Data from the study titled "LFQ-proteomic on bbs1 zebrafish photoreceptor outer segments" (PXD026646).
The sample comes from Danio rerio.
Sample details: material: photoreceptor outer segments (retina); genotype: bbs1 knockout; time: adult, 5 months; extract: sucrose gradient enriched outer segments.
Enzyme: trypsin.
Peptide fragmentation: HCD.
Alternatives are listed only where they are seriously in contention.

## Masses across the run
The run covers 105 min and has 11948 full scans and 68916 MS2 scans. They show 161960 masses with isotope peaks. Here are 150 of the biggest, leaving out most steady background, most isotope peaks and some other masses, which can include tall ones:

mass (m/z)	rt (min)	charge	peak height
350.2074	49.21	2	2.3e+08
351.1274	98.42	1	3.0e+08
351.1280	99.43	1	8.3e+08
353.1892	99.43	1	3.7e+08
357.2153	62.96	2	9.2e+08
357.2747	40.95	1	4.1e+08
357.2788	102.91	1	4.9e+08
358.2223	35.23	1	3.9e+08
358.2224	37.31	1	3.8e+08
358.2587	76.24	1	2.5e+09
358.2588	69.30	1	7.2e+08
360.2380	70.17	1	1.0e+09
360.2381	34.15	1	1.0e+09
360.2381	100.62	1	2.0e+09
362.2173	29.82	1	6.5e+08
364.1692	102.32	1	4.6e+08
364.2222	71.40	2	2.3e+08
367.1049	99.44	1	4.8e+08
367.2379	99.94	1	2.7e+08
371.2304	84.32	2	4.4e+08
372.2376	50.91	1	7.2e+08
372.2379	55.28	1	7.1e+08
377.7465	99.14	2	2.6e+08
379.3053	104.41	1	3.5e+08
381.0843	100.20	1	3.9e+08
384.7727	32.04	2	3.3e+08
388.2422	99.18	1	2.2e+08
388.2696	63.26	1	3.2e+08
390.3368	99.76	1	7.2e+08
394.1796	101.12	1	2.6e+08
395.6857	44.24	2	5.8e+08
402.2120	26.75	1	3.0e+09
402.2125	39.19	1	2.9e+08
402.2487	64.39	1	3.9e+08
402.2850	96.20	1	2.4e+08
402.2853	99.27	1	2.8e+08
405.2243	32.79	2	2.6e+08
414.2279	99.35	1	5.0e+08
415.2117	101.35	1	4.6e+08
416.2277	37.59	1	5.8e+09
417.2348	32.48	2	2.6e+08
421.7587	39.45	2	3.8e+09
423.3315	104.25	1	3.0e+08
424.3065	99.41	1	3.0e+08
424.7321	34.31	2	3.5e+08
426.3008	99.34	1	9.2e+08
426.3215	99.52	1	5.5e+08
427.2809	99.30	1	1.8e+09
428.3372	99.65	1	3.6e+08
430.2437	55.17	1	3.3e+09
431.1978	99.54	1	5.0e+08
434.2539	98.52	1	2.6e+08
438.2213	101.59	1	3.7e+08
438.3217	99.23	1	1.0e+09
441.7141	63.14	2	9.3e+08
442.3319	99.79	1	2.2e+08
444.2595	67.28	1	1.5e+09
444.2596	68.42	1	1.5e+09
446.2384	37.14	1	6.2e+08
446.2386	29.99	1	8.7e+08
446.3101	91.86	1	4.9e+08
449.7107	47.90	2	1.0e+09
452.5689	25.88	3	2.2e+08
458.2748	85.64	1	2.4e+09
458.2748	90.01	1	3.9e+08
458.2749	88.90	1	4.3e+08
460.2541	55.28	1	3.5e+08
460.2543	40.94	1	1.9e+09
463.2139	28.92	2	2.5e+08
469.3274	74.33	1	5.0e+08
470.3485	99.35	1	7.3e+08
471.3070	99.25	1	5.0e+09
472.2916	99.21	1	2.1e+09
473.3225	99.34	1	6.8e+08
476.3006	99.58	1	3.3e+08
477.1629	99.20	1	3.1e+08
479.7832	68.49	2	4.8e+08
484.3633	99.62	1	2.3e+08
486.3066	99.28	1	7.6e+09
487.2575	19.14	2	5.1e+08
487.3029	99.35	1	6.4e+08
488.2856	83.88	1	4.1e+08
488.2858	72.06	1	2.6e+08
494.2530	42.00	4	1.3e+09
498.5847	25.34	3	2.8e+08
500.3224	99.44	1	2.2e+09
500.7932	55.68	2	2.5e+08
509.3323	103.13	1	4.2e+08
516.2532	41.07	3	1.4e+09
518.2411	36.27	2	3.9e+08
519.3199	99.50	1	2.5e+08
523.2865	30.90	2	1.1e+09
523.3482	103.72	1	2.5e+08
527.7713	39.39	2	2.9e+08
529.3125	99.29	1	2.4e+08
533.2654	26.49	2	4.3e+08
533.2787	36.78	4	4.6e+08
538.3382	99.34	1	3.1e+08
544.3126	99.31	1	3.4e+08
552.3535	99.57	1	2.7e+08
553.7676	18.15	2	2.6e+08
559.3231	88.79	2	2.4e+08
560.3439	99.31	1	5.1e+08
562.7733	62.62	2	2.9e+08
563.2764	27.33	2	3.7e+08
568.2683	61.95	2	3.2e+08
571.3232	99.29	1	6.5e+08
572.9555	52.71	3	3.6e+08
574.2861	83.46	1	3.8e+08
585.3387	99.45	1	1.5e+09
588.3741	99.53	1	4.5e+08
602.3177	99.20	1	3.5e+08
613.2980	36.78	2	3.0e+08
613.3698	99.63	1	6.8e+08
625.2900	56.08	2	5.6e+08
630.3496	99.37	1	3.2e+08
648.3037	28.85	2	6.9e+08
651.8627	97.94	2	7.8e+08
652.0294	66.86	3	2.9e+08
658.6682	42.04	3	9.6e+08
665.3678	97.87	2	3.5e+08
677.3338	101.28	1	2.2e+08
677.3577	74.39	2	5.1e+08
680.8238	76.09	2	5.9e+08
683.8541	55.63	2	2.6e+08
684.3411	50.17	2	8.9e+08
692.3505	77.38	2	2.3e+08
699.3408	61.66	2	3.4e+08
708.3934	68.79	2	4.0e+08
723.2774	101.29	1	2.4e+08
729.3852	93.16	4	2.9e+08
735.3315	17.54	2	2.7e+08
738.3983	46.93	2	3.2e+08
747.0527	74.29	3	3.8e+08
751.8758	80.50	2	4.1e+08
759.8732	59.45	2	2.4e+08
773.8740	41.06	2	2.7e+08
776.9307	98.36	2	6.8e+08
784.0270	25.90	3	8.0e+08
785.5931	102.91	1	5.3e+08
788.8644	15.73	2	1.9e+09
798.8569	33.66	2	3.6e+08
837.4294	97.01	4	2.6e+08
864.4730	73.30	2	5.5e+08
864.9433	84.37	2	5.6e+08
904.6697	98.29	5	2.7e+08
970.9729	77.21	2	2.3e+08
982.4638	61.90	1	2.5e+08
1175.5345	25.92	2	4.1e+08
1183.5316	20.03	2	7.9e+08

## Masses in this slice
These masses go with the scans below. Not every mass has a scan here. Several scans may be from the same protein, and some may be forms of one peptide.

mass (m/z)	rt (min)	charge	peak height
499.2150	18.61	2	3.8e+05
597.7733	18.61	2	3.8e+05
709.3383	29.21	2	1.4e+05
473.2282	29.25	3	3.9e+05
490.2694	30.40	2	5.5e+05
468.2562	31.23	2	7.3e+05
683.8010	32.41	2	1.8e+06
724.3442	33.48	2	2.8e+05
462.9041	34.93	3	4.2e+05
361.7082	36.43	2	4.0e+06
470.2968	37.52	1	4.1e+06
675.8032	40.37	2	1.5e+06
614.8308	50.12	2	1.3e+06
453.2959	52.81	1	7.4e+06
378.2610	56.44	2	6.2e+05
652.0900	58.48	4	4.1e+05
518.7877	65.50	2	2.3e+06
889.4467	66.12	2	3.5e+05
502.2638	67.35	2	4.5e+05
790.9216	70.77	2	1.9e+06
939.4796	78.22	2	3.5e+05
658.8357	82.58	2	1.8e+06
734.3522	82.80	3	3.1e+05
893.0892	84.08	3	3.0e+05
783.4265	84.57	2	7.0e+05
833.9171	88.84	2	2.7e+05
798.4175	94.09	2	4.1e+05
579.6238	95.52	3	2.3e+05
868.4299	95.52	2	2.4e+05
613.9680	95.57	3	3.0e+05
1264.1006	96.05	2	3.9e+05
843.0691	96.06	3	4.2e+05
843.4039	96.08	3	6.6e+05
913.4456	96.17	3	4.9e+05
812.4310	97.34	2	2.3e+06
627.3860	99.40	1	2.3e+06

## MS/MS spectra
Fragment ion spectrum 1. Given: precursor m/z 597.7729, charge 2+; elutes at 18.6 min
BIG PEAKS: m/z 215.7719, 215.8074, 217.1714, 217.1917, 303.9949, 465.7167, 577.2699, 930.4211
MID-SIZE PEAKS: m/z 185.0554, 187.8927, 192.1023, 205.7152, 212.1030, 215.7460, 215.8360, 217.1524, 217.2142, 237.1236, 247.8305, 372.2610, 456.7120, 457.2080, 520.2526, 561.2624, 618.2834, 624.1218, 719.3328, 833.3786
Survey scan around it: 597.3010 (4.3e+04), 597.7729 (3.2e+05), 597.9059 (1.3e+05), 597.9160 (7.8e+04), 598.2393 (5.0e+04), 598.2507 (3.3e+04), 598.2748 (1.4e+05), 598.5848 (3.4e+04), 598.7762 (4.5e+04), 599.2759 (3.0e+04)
Potential peptides:
#1 YTPNTGPSSDR, probability 99%
Peak assignments: 465.7167 [y9++], 930.4211 [y9], 456.7120 [y9-H2O++], 212.1030 [int. PN], 719.3328 [y7], 618.2834 [y6], 561.2624 [y5], 457.2080 [y9-NH3++], 237.1236 [a2], 833.3786 [y8]

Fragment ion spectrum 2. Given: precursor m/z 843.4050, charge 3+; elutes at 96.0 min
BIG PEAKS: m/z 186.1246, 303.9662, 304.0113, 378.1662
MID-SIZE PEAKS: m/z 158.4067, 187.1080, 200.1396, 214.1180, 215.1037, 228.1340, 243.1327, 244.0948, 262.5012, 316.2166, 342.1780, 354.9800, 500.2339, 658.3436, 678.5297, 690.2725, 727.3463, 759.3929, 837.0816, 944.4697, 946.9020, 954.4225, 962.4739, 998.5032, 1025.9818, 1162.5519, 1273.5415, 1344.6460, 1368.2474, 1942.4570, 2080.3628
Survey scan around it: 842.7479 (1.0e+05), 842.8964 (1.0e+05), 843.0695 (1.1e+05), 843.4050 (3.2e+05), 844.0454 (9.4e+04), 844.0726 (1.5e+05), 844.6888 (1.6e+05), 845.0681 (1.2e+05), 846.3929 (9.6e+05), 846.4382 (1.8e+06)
Potential peptides:
#1 DVYVPSSIDIFEAM(+15.99)GQTPDDIAK picked at isotope +1, probability 90%
Peak assignments: 378.1662 [b3], 215.1037 [b2], 500.2339 [int. PSSID], 187.1080 [a2], 944.4697 [y9], 658.3436 [y6], 759.3929 [y7], 1025.9818 [y19++], 1162.5519 [y11], 837.0816 [p-H2O+++], 200.1396 [y2-H2O]

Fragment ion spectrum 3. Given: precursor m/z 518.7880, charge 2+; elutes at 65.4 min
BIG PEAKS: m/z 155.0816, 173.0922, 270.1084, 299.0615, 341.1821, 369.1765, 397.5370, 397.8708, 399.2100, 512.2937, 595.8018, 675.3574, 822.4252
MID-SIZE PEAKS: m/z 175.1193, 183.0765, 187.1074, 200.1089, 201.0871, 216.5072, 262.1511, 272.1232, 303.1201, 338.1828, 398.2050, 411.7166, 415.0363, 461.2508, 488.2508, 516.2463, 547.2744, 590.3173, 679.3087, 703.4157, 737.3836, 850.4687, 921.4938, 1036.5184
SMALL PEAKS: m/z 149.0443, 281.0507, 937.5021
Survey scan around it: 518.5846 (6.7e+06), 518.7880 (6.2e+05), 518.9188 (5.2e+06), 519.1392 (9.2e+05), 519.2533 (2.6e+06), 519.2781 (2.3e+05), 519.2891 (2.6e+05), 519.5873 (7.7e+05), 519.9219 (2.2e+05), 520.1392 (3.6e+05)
Potential peptides:
#1 VSLFGGDITK, probability 90%
Peak assignments: 737.3836 [y7], 850.4687 [y8], 590.3173 [y6], 187.1074 [b2], 937.5021 [y9]

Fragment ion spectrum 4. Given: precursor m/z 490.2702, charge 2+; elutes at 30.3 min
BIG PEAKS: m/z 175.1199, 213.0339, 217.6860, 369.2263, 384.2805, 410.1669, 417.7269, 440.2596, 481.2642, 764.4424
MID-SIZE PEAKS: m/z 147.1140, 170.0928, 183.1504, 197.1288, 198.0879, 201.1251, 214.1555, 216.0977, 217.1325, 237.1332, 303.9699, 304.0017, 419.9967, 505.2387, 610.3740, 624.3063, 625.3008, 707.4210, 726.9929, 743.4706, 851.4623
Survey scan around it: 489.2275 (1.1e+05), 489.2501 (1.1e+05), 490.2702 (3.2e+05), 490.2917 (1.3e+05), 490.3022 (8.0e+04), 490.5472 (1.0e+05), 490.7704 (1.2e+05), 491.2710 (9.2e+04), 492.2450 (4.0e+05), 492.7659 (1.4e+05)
Potential peptides:
#1 QSGPGLAPPR, probability 99%
Peak assignments: 481.2642 [p-H2O++], 440.2596 [y4], 369.2263 [y3], 417.7269 [y9-NH3++], 764.4424 [y8], 175.1199 [y1], 410.1669 [b5-NH3], 707.4210 [y7], 610.3740 [y6], 851.4623 [y9], 198.0879 [b2-H2O], 216.0977 [b2]

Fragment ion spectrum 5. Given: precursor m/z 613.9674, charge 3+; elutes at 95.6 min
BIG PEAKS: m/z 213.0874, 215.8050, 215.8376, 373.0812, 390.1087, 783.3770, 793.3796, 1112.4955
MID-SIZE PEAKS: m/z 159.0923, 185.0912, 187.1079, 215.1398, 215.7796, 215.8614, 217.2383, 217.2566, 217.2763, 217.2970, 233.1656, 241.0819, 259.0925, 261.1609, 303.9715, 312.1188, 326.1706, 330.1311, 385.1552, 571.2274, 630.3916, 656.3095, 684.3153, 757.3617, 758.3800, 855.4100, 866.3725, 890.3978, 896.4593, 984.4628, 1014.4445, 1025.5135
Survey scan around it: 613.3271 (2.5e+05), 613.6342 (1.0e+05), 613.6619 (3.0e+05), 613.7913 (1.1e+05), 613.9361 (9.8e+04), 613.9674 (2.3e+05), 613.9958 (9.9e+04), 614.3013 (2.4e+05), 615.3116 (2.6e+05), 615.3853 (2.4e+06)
Potential peptides:
#1 PDLWQDAMDHAVTLAR picked at isotope +1, probability 40%
#2 another sequence or form, probability 60%
Peak assignments: 213.0874 [b2], 757.3617 [y13++], 326.1706 [b3], 630.3916 [y6], 159.0923 [imm(W)], 185.0912 [a2]

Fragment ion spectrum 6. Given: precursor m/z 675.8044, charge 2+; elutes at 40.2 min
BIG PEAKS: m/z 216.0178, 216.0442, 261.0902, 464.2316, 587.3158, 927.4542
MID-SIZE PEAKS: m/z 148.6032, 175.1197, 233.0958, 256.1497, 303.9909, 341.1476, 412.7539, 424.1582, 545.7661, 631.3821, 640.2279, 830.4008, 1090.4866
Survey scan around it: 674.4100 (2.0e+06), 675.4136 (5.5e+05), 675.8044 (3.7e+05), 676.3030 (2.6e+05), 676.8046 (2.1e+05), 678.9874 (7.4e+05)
Potential peptides:
#1 MEYPGADPDTVR, probability 90%
Peak assignments: 927.4542 [y9], 261.0902 [b2], 587.3158 [y5], 464.2316 [y9++], 545.7661 [y10++], 233.0958 [a2], 830.4008 [y8], 341.1476 [int. PGAD], 175.1197 [y1], 424.1582 [b3]

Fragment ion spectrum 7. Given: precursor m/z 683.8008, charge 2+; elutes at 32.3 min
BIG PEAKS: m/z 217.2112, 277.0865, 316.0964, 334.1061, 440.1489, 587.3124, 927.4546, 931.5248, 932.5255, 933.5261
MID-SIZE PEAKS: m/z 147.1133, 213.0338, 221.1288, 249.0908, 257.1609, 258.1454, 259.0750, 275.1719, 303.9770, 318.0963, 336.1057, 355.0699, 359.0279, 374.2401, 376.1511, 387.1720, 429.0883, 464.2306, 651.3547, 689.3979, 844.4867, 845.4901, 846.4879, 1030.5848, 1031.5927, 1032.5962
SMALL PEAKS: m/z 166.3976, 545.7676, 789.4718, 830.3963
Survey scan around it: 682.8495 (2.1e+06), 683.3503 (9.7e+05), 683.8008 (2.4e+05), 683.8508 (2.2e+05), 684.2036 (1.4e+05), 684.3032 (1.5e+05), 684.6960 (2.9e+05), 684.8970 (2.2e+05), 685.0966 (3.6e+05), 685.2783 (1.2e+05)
Against scan 6, the neutral mass is about 15.99 Da heavier. Recurring here: scan 6's y5, y8, y9, y9++ and y10++. Shifted by that mass: scan 6's b2 to 277.0865, b3 to 440.1489.
Potential peptides:
#1 M(+15.99)EYPGADPDTVR, probability 90%
Peak assignments: 927.4546 [y9], 440.1489 [b3], 587.3124 [y5], 277.0865 [b2], 259.0750 [b2-H2O], 376.1511 [b3-CH4SO], 464.2306 [y9++], 257.1609 [y2-NH3], 249.0908 [a2], 545.7676 [y10++], 830.3963 [y8]
Apparently also in the isolation window: EGM(+15.99)VSGVNTVVQK, charge 2, m/z 682.35; its peaks: 147.1133 [y1], 275.1719 [y2], 334.1061 [b3], 374.2401 [y3], 844.4867 [y8], 931.5248 [y9], 1030.5848 [y10]

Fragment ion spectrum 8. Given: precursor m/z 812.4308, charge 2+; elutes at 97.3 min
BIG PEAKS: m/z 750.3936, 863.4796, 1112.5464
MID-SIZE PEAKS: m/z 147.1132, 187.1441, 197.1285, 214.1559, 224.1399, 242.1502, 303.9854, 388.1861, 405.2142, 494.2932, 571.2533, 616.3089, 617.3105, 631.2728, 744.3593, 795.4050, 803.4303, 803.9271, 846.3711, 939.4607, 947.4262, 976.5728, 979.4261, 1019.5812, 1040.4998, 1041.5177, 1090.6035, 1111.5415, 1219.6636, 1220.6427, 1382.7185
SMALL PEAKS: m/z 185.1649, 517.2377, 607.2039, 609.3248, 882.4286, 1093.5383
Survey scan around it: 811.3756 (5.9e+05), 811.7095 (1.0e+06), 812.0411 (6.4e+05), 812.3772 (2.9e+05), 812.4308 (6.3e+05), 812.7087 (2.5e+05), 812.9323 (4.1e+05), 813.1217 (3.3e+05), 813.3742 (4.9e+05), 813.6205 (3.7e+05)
Potential peptides:
#1 QLYENLLPAYFPR, probability 99%
Peak assignments: 750.3936 [y6], 863.4796 [y7], 1382.7185 [y11], 744.3593 [b6-NH3], 214.1559 [a2], 803.9271 [p-NH3++], 803.4303 [p-H2O++], 1090.6035 [y9], 242.1502 [b2], 1219.6636 [y10], 976.5728 [y8], 631.2728 [b5-NH3], 388.1861 [b3-NH3], 224.1399 [b2-H2O], 405.2142 [b3], 517.2377 [b4-NH3]
Apparently also in the isolation window: VSC(+57.02)LGVTDDGM(+15.99)AVATGSWDSFLK, charge 3, m/z 811.38; its peaks: 147.1132 [y1], 609.3248 [y5], 795.4050 [y6], 939.4607 [y8], 1111.5415 [y10]

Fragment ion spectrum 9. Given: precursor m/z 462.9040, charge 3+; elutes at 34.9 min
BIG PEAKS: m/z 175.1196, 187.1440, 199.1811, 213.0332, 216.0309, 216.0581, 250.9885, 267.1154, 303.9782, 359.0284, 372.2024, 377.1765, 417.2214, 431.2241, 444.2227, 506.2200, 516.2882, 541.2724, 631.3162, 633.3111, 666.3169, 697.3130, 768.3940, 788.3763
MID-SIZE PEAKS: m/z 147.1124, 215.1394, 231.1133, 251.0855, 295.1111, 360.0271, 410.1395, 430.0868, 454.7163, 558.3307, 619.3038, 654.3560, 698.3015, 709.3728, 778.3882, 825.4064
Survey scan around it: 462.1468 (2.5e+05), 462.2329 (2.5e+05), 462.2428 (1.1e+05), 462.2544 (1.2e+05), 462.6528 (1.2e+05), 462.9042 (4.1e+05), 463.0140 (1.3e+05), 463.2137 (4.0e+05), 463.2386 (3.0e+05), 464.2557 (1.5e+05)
Potential peptides:
#1 SARPELNLESDR, probability 99%
Peak assignments: 377.1765 [y3], 175.1196 [y1], 506.2200 [y4], 768.3940 [b7], 541.2724 [b5], 619.3038 [y5], 654.3560 [b6]

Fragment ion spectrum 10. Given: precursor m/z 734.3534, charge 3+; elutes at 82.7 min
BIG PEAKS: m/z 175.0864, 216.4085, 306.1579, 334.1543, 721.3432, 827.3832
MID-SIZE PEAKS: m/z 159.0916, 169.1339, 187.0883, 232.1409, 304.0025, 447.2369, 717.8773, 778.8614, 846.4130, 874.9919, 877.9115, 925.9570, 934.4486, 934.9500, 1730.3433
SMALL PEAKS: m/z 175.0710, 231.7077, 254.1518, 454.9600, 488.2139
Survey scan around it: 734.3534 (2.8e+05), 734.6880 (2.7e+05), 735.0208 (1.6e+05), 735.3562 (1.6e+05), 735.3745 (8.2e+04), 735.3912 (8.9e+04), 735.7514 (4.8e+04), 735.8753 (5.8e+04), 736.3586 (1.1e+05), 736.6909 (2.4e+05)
Potential peptides:
#1 FWITPDPYHNDDNIQIGR, probability 90%
Peak assignments: 721.3432 [y12++], 334.1543 [b2], 827.3832 [y14++], 306.1579 [a2], 877.9115 [y15++], 934.9500 [y16++ isotope], 934.4486 [y16++], 778.8614 [y13++], 159.0916 [imm(W)], 447.2369 [b3], 232.1409 [y2]

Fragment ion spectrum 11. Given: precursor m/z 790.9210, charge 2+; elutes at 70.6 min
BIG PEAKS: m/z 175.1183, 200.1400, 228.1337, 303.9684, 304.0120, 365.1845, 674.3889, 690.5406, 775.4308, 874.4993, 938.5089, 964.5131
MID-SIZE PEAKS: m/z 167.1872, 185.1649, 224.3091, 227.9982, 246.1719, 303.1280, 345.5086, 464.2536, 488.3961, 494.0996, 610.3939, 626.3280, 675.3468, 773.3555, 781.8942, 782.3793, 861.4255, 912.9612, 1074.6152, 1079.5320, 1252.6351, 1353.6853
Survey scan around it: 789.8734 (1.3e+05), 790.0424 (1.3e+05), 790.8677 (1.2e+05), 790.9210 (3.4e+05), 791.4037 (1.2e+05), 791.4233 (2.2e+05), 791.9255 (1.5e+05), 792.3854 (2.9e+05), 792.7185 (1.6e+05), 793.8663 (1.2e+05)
Potential peptides:
#1 NLTNSLYTPIVAM(+15.99)K, probability 90%
Peak assignments: 200.1400 [a2], 938.5089 [y8], 228.1337 [b2], 674.3889 [y6], 775.4308 [y7], 365.1845 [y3], 874.4993 [y8-CH4SO], 464.2536 [y4], 610.3939 [y6-CH4SO], 1074.6152 [y10-CH4SO], 303.1280 [int. TNS]

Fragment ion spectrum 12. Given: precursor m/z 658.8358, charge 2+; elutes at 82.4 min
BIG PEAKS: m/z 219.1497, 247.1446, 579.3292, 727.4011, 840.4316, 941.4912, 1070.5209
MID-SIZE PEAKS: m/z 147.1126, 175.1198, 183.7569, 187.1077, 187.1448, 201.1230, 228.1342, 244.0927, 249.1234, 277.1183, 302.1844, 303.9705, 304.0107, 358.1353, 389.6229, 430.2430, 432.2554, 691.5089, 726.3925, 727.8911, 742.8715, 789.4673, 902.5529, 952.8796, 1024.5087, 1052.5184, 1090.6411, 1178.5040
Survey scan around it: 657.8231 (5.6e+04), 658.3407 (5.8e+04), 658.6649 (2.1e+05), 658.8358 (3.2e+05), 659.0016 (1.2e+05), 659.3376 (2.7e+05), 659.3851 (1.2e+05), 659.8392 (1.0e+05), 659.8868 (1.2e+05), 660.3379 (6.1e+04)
Potential peptides:
#1 VFETNFFGTVR, probability 99%
Peak assignments: 219.1497 [a2], 1070.5209 [y9], 941.4912 [y8], 247.1446 [b2], 579.3292 [y5], 840.4316 [y7], 726.3925 [y6], 432.2554 [y4], 175.1198 [y1], 277.1183 [int. FE], 1052.5184 [y9-H2O], 201.1230 [int. TV], 249.1234 [int. FE-CO]

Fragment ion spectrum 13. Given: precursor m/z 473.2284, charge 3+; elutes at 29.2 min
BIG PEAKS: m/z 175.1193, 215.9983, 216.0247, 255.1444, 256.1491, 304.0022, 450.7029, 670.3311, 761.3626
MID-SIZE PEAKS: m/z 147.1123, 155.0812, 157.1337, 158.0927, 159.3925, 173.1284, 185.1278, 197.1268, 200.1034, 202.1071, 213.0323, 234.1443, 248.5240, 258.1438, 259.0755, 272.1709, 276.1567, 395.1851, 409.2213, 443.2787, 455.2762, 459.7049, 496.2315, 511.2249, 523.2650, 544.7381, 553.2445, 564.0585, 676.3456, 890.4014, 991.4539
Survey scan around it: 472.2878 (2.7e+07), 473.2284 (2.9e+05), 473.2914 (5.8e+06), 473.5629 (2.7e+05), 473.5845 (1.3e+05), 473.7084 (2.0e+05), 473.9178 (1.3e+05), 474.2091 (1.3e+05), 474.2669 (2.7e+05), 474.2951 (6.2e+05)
Potential peptides:
#1 GAALNTENEFHSK, probability 99%
Peak assignments: 761.3626 [y6], 200.1034 [b3], 147.1123 [y1], 544.7381 [y9-NH3++], 991.4539 [y8], 890.4014 [y7], 234.1443 [y2], 409.2213 [b5-H2O], 553.2445 [y9++], 496.2315 [y8++]

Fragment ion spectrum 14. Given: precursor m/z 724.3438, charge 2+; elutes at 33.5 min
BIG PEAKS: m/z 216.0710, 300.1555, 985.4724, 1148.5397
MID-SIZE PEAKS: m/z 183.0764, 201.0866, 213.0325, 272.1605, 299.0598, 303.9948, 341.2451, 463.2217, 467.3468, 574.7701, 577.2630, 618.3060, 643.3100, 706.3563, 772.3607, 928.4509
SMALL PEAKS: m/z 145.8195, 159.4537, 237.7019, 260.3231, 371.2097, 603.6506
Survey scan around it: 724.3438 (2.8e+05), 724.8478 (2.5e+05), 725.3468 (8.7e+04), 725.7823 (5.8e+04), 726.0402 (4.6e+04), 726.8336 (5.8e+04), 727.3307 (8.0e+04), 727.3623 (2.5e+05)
Potential peptides:
#1 (+42.01)-SAVYGGVEGGGTHSK, probability 99%
Peak assignments: 300.1555 [b3], 985.4724 [y11], 1148.5397 [y12], 272.1605 [a3], 183.0764 [b2-H2O], 772.3607 [y8], 928.4509 [y10], 201.0866 [b2], 574.7701 [y12++], 463.2217 [b4], 577.2630 [b6], 643.3100 [y7], 371.2097 [y3]

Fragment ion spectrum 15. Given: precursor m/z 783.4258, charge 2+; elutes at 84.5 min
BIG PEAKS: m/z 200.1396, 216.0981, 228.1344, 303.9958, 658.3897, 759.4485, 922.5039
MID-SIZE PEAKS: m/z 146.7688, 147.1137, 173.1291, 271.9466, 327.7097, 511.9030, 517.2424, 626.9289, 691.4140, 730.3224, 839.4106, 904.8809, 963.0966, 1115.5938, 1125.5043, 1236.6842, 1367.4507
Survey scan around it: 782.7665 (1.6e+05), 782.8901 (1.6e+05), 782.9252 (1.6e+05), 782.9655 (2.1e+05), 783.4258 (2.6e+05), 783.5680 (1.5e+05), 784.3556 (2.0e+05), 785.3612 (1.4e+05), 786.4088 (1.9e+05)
Potential peptides:
#1 NLTNSLYTPIVAMK picked at isotope +1, probability 90%
Peak assignments: 200.1396 [a2], 922.5039 [y8], 228.1344 [b2], 759.4485 [y7], 658.3897 [y6], 1236.6842 [y11], 147.1137 [y1]

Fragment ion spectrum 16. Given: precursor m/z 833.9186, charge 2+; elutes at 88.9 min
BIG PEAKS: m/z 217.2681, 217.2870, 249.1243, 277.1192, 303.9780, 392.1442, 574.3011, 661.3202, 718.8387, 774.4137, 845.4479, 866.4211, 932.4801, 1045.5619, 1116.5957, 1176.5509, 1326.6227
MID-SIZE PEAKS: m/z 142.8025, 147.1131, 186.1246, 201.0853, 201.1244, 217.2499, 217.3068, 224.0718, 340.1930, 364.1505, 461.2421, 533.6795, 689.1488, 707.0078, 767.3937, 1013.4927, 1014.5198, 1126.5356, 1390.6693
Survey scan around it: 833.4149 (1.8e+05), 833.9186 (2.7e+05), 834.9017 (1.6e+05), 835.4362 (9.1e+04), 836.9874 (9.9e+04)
Potential peptides:
#1 AEYWALSALSGENVR picked at isotope +1, probability 99%
Peak assignments: 932.4801 [y9], 1045.5619 [y10], 774.4137 [y7], 661.3202 [y6], 845.4479 [y8], 574.3011 [y5], 1116.5957 [y11], 201.0853 [b2], 364.1505 [b3]

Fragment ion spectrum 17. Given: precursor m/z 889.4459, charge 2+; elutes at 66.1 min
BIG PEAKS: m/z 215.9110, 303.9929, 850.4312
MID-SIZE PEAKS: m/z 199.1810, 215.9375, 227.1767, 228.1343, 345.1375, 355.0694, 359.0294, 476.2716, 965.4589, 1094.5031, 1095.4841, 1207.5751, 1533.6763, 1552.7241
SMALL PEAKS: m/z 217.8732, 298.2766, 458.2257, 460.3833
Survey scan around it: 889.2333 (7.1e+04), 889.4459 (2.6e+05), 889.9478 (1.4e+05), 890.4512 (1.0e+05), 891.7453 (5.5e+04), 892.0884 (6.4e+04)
Potential peptides:
#1 LLSEQLEDPNYTLDK, probability 90%
Peak assignments: 850.4312 [y7], 1094.5031 [y9], 965.4589 [y8], 199.1810 [a2], 227.1767 [b2], 1207.5751 [y10], 476.2716 [y4], 458.2257 [int. LSEQ]

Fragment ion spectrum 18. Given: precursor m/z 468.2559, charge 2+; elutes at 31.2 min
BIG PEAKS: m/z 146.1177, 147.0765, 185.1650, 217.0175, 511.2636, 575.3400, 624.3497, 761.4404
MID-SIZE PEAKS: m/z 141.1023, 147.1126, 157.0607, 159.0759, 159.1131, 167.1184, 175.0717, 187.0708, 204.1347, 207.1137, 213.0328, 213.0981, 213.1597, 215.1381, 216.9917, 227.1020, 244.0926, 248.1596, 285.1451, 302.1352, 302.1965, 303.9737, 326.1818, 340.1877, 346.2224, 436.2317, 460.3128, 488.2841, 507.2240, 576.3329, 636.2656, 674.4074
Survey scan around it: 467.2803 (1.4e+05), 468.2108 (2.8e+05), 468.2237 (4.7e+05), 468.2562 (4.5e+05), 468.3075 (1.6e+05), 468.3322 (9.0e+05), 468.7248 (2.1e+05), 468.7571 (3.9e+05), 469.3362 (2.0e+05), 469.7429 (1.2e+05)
Potential peptides:
#1 SSSVDLVTK, probability 99%
Peak assignments: 575.3400 [y5], 761.4404 [y7], 147.0765 [a2], 175.0717 [b2], 674.4074 [y6], 248.1596 [y2], 460.3128 [y4], 147.1126 [y1], 244.0926 [b3-H2O], 302.1352 [int. SVD], 157.0607 [b2-H2O]

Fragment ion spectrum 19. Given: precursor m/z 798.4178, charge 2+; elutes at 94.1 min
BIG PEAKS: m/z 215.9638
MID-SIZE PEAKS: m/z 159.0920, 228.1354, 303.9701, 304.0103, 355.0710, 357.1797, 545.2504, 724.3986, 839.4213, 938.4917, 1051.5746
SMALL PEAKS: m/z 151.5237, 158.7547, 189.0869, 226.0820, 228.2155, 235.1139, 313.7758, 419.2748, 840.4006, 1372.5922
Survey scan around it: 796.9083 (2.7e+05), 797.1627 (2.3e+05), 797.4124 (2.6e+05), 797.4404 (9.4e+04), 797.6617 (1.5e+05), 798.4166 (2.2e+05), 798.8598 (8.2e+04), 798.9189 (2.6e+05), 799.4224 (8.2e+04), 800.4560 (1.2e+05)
Potential peptides:
#1 STLNELVDYVTVSR, probability 90%
Peak assignments: 938.4917 [y8], 839.4213 [y7], 1051.5746 [y9], 724.3986 [y6], 545.2504 [b5], 189.0869 [b2]

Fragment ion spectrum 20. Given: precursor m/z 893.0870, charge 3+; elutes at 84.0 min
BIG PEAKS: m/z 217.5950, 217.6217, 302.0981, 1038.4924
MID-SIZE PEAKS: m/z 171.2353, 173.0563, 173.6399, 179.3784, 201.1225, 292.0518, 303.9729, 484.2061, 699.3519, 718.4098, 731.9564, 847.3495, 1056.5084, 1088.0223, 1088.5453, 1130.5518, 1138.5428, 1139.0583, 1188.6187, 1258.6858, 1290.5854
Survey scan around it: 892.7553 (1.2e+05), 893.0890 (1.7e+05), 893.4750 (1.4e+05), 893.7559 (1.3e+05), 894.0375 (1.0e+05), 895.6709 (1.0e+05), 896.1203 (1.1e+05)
Potential peptides:
#1 DGEVTVTNDGATILSM(+15.99)MDVDHQIAK picked at isotope +1, probability 70%
#2 DGEVTVTNDGATILSMM(+15.99)DVDHQIAK picked at isotope +1, probability 20%
Too few site-determining ions to place the modification firmly.
Peak assignments (best match): 302.0981 [b3], 1038.4924 [y19++], 484.2061 [b5-H2O], 1088.0223 [y20++], 1138.5428 [y21++], 1290.5854 [y11], 173.0563 [b2], 201.1225 [y2-NH3], 1056.5084 [y9]

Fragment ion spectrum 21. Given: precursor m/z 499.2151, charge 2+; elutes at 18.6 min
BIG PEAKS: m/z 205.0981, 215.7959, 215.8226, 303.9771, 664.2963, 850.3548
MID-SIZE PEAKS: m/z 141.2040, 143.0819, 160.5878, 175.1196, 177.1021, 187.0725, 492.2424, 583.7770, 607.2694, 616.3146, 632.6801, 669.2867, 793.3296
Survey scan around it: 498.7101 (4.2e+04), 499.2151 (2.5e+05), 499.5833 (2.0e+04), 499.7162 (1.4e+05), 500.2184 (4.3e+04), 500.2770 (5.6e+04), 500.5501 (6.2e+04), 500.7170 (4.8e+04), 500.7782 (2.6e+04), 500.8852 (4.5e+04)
Potential peptides:
#1 FGEGDSTER, probability 99%
Peak assignments: 850.3548 [y8], 664.2963 [y6], 205.0981 [b2], 492.2424 [y4], 793.3296 [y7], 177.1021 [a2], 175.1196 [y1], 607.2694 [y5], 187.0725 [int. GE]

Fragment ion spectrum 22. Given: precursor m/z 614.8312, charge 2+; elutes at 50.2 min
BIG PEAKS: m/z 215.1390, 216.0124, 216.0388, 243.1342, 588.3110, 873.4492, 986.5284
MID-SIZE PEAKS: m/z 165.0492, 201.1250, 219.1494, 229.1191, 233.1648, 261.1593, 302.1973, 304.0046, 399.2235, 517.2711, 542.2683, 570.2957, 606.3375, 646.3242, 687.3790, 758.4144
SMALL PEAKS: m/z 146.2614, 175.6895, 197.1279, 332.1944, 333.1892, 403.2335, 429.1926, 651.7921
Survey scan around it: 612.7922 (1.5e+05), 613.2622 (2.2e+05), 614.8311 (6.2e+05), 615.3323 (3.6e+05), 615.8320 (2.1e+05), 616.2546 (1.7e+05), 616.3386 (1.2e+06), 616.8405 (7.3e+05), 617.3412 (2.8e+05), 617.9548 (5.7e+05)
Potential peptides:
#1 LEIDAVANAANK, probability 99%
Peak assignments: 243.1342 [b2], 215.1390 [a2], 986.5284 [y10], 873.4492 [y9], 588.3110 [y6], 758.4144 [y8], 687.3790 [y7], 261.1593 [y2], 517.2711 [y5], 201.1250 [int. ID-CO], 399.2235 [int. IDAV], 229.1191 [int. ID], 403.2335 [y4], 332.1944 [y3]

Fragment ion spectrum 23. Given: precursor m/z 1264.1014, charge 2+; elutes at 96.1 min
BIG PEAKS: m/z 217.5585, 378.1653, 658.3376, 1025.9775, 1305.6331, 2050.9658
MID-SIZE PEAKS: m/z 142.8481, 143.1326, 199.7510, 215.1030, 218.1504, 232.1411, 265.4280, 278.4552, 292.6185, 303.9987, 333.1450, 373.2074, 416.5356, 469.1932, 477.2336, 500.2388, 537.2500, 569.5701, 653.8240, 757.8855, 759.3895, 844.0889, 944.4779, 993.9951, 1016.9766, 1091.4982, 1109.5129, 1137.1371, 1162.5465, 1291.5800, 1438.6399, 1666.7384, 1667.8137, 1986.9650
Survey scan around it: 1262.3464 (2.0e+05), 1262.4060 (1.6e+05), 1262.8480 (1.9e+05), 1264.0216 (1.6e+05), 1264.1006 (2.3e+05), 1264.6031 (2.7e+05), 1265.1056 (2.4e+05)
Potential peptides:
#1 DVYVPSSIDIFEAM(+15.99)GQTPDDIAK, probability 99%
Peak assignments: 378.1653 [b3], 1025.9775 [y19++], 2050.9658 [y19], 658.3376 [y6], 1438.6399 [y13], 759.3895 [y7], 215.1030 [b2], 944.4779 [y9], 1986.9650 [y19-CH4SO], 1162.5465 [y11], 477.2336 [b4], 1091.4982 [y10], 1291.5800 [y12], 1666.7384 [y15], 218.1504 [y2], 1016.9766 [y19-H2O++]

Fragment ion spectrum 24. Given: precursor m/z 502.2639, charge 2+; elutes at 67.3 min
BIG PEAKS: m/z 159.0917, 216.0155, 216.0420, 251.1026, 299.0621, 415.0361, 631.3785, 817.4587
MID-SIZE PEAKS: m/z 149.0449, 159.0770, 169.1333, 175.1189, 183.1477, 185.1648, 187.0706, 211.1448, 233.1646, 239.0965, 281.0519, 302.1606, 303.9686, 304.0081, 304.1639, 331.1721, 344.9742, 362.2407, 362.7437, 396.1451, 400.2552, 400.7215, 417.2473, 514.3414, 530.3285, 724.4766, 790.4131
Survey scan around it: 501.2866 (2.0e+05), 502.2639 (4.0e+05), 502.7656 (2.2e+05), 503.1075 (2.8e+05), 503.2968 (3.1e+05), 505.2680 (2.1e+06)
Potential peptides:
#1 GEWTILER, probability 99%
Peak assignments: 631.3785 [y5], 159.0917 [imm(W)], 817.4587 [y6], 417.2473 [y3], 530.3285 [y4], 159.0770 [a2], 175.1189 [y1], 304.1639 [y2], 400.7215 [y6-NH3++], 187.0706 [b2]

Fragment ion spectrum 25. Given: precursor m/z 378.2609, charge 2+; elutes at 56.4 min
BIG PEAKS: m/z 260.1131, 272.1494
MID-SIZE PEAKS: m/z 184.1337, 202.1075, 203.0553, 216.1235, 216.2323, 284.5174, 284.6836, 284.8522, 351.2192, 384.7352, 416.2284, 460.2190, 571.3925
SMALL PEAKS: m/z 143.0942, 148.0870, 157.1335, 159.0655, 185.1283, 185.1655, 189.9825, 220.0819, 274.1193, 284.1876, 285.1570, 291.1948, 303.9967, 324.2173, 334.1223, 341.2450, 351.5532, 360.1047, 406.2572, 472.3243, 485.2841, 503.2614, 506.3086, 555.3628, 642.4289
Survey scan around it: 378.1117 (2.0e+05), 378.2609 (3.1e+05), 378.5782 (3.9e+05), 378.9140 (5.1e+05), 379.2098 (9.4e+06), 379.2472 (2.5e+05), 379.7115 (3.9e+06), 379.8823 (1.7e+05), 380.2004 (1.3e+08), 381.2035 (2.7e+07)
Potential peptides:
#1 IAVLLAR, probability 90%
Peak assignments: 571.3925 [y5], 642.4289 [y6], 185.1283 [b2], 472.3243 [y4], 157.1335 [a2]

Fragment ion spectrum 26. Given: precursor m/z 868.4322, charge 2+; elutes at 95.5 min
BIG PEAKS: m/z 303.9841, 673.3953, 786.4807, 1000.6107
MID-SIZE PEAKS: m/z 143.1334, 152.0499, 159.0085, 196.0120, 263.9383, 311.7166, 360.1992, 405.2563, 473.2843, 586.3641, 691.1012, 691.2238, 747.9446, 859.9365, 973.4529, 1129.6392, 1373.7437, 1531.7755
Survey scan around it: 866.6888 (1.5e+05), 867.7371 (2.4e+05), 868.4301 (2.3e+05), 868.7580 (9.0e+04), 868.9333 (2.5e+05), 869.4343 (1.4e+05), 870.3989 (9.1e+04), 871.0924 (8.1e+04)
Potential peptides:
#1 GM(+15.99)GTDEETIISILANR, probability 99%
Peak assignments: 673.3953 [y6], 786.4807 [y7], 1000.6107 [y9], 473.2843 [y4], 1129.6392 [y10], 1531.7755 [y14], 360.1992 [y3], 1373.7437 [y12], 586.3641 [y5]

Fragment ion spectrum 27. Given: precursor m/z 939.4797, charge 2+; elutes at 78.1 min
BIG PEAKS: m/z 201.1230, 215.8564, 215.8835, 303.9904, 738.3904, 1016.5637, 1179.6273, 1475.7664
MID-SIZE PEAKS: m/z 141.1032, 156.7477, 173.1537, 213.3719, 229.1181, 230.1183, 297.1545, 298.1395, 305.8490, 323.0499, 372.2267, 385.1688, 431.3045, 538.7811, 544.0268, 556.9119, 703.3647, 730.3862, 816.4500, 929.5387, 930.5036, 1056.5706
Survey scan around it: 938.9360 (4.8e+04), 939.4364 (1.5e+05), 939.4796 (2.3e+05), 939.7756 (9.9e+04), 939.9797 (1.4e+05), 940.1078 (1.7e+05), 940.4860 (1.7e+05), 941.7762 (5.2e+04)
Potential peptides:
#1 DLSSPAQYSLIEQDAIK, probability 90%
Peak assignments: 1016.5637 [y9], 738.3904 [y13++], 1475.7664 [y13], 201.1230 [a2], 1179.6273 [y10], 703.3647 [y6], 298.1395 [b3-H2O], 229.1181 [b2], 816.4500 [y7], 297.1545 [int. PAQ], 929.5387 [y8], 385.1688 [b4-H2O]

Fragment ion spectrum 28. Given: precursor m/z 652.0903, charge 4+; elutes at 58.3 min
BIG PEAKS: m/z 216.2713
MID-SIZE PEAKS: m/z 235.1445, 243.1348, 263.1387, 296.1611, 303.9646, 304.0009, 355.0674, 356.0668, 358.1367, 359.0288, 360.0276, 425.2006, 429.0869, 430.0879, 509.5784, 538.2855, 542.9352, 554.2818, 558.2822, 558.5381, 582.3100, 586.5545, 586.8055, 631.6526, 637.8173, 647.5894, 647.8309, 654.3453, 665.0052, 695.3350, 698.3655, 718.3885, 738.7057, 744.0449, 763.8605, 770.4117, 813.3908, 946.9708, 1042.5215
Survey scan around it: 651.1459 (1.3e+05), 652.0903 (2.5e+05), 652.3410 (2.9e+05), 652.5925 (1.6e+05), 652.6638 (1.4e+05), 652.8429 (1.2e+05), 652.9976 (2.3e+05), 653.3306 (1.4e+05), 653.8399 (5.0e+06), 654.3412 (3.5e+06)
Potential peptides:
#1 YVIHTVGPIVHDSVGEREEEALR, probability 90%
Peak assignments: 763.8605 [y13++], 235.1445 [a2], 263.1387 [b2], 695.3350 [y12++], 631.6526 [y17+++], 509.5784 [y13+++], 946.9708 [y17++], 586.8055 [y21++++ isotope], 558.5381 [y20++++ isotope], 698.3655 [y19+++], 744.0449 [y20+++], 637.8173 [y11++], 586.5545 [y21++++], 647.5894 [p-H2O++++], 647.8309 [p-NH3++++], 558.2822 [y20++++], 770.4117 [b7], 813.3908 [y14++]

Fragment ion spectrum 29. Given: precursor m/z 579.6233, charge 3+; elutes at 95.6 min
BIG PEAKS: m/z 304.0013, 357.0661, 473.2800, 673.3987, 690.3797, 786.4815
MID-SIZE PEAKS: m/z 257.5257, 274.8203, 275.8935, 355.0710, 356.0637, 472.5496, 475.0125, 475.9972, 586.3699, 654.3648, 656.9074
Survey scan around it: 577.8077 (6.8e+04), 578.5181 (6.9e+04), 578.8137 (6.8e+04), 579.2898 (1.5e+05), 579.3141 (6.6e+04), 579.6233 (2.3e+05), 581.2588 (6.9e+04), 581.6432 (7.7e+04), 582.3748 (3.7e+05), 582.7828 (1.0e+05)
Potential peptides:
#1 GM(+15.99)GTDEETIISILANR picked at isotope +1, probability 90%
Peak assignments: 673.3987 [y6], 473.2800 [y4], 786.4815 [y7], 586.3699 [y5]

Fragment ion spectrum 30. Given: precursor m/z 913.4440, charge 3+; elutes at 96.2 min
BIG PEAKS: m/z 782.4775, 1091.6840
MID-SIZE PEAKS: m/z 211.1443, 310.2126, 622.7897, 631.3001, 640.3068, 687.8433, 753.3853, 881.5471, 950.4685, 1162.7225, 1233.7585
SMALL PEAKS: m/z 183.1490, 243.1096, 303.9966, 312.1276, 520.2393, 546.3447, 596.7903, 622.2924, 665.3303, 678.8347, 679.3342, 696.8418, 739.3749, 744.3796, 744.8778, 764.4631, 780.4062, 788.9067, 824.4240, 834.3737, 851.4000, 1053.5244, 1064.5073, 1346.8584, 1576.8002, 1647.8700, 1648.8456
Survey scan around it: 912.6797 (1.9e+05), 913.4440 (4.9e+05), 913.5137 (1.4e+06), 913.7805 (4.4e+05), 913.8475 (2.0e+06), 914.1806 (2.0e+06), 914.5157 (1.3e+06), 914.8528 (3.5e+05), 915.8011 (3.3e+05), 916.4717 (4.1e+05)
Potential peptides:
#1 IGDSFPVDPNNTESLVQTAM(+15.99)TTLGSK, probability 60%
#2 another sequence or form, probability 40%
Peak assignments: 753.3853 [y7], 1053.5244 [y10], 824.4240 [y8], 520.2393 [b5]

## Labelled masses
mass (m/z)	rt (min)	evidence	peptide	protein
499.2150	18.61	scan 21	FGEGDSTER	mdga2a
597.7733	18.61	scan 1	YTPNTGPSSDR	mdga2a
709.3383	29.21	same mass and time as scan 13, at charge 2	GAALNTENEFHSK	rab34a
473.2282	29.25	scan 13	GAALNTENEFHSK	rab34a
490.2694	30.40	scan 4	QSGPGLAPPR	crk
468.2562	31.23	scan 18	SSSVDLVTK	impa1
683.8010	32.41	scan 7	M(+15.99)EYPGADPDTVR	rdh8a
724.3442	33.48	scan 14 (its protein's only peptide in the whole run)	(+42.01)-SAVYGGVEGGGTHSK	nagk (rests on one peptide)
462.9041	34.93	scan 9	SARPELNLESDR	macrod1
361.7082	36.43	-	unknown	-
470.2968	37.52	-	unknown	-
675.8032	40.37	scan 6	MEYPGADPDTVR	rdh8a
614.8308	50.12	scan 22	LEIDAVANAANK	macrod1
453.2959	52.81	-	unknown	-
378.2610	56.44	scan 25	IAVLLAR	rdh8a
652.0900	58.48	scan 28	YVIHTVGPIVHDSVGEREEEALR	macrod1
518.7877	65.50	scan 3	VSLFGGDITK	macrod1
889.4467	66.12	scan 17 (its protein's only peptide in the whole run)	LLSEQLEDPNYTLDK	Uncharacterized protein isoform X1 (A0AC58JCG3) (rests on one peptide)
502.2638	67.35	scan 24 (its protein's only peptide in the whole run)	GEWTILER	Gap junction protein (A0AB32T9Z3) (rests on one peptide)
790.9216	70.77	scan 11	NLTNSLYTPIVAM(+15.99)K	rdh8a
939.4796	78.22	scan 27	DLSSPAQYSLIEQDAIK	rab34a
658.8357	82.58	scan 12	VFETNFFGTVR	rdh8a
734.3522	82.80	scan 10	FWITPDPYHNDDNIQIGR	mdga2a
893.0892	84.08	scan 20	DGEVTVTNDGATILSM(+15.99)MDVDHQIAK picked at isotope +1 (site uncertain)	cct5
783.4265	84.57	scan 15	NLTNSLYTPIVAMK picked at isotope +1	rdh8a
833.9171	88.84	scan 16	AEYWALSALSGENVR picked at isotope +1	rab34a
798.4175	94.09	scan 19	STLNELVDYVTVSR	ppp2r5eb
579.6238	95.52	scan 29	GM(+15.99)GTDEETIISILANR picked at isotope +1	anxa13l
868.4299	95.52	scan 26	GM(+15.99)GTDEETIISILANR	anxa13l
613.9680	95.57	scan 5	PDLWQDAMDHAVTLAR picked at isotope +1 (only a guess)	impa1, if the peptide is right
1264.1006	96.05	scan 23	DVYVPSSIDIFEAM(+15.99)GQTPDDIAK	rdh8a
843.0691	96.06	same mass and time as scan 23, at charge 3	DVYVPSSIDIFEAM(+15.99)GQTPDDIAK	rdh8a
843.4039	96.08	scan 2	DVYVPSSIDIFEAM(+15.99)GQTPDDIAK picked at isotope +1	rdh8a
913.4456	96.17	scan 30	IGDSFPVDPNNTESLVQTAM(+15.99)TTLGSK (uncertain)	cct5, if the peptide is right
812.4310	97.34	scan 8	QLYENLLPAYFPR	macrod1
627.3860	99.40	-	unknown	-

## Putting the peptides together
- Scans 1, 10 and 21: 3 peptides of MAM domain-containing glycosylphosphatidylinositol anchor protein 2 isoform X1 (mdga2a, A0AB32TGJ5). These scans cover residues 337-354, 724-732 and 787-797 of its 964 residues.
- Scans 2, 6, 7, 11, 12, 15, 23 and 25: 5 peptides of Retinol dehydrogenase 8 (rdh8a, Q6PC70). These scans cover residues 23-29, 113-123, 206-217, 221-243 and 258-271 of its 318 residues.
- Scans 3, 8, 9, 22 and 28: 5 peptides of ADP-ribose glycohydrolase MACROD1 (macrod1, F6PBM1). These scans cover residues 81-92, 149-170, 217-239 and 307-319 of its 327 residues.
- Scans 13, 16 and 27: 3 peptides of Ras-related protein Rab-34 (rab34a, Q5XJS4). These scans cover residues 23-35, 170-186 and 193-207 of its 260 residues.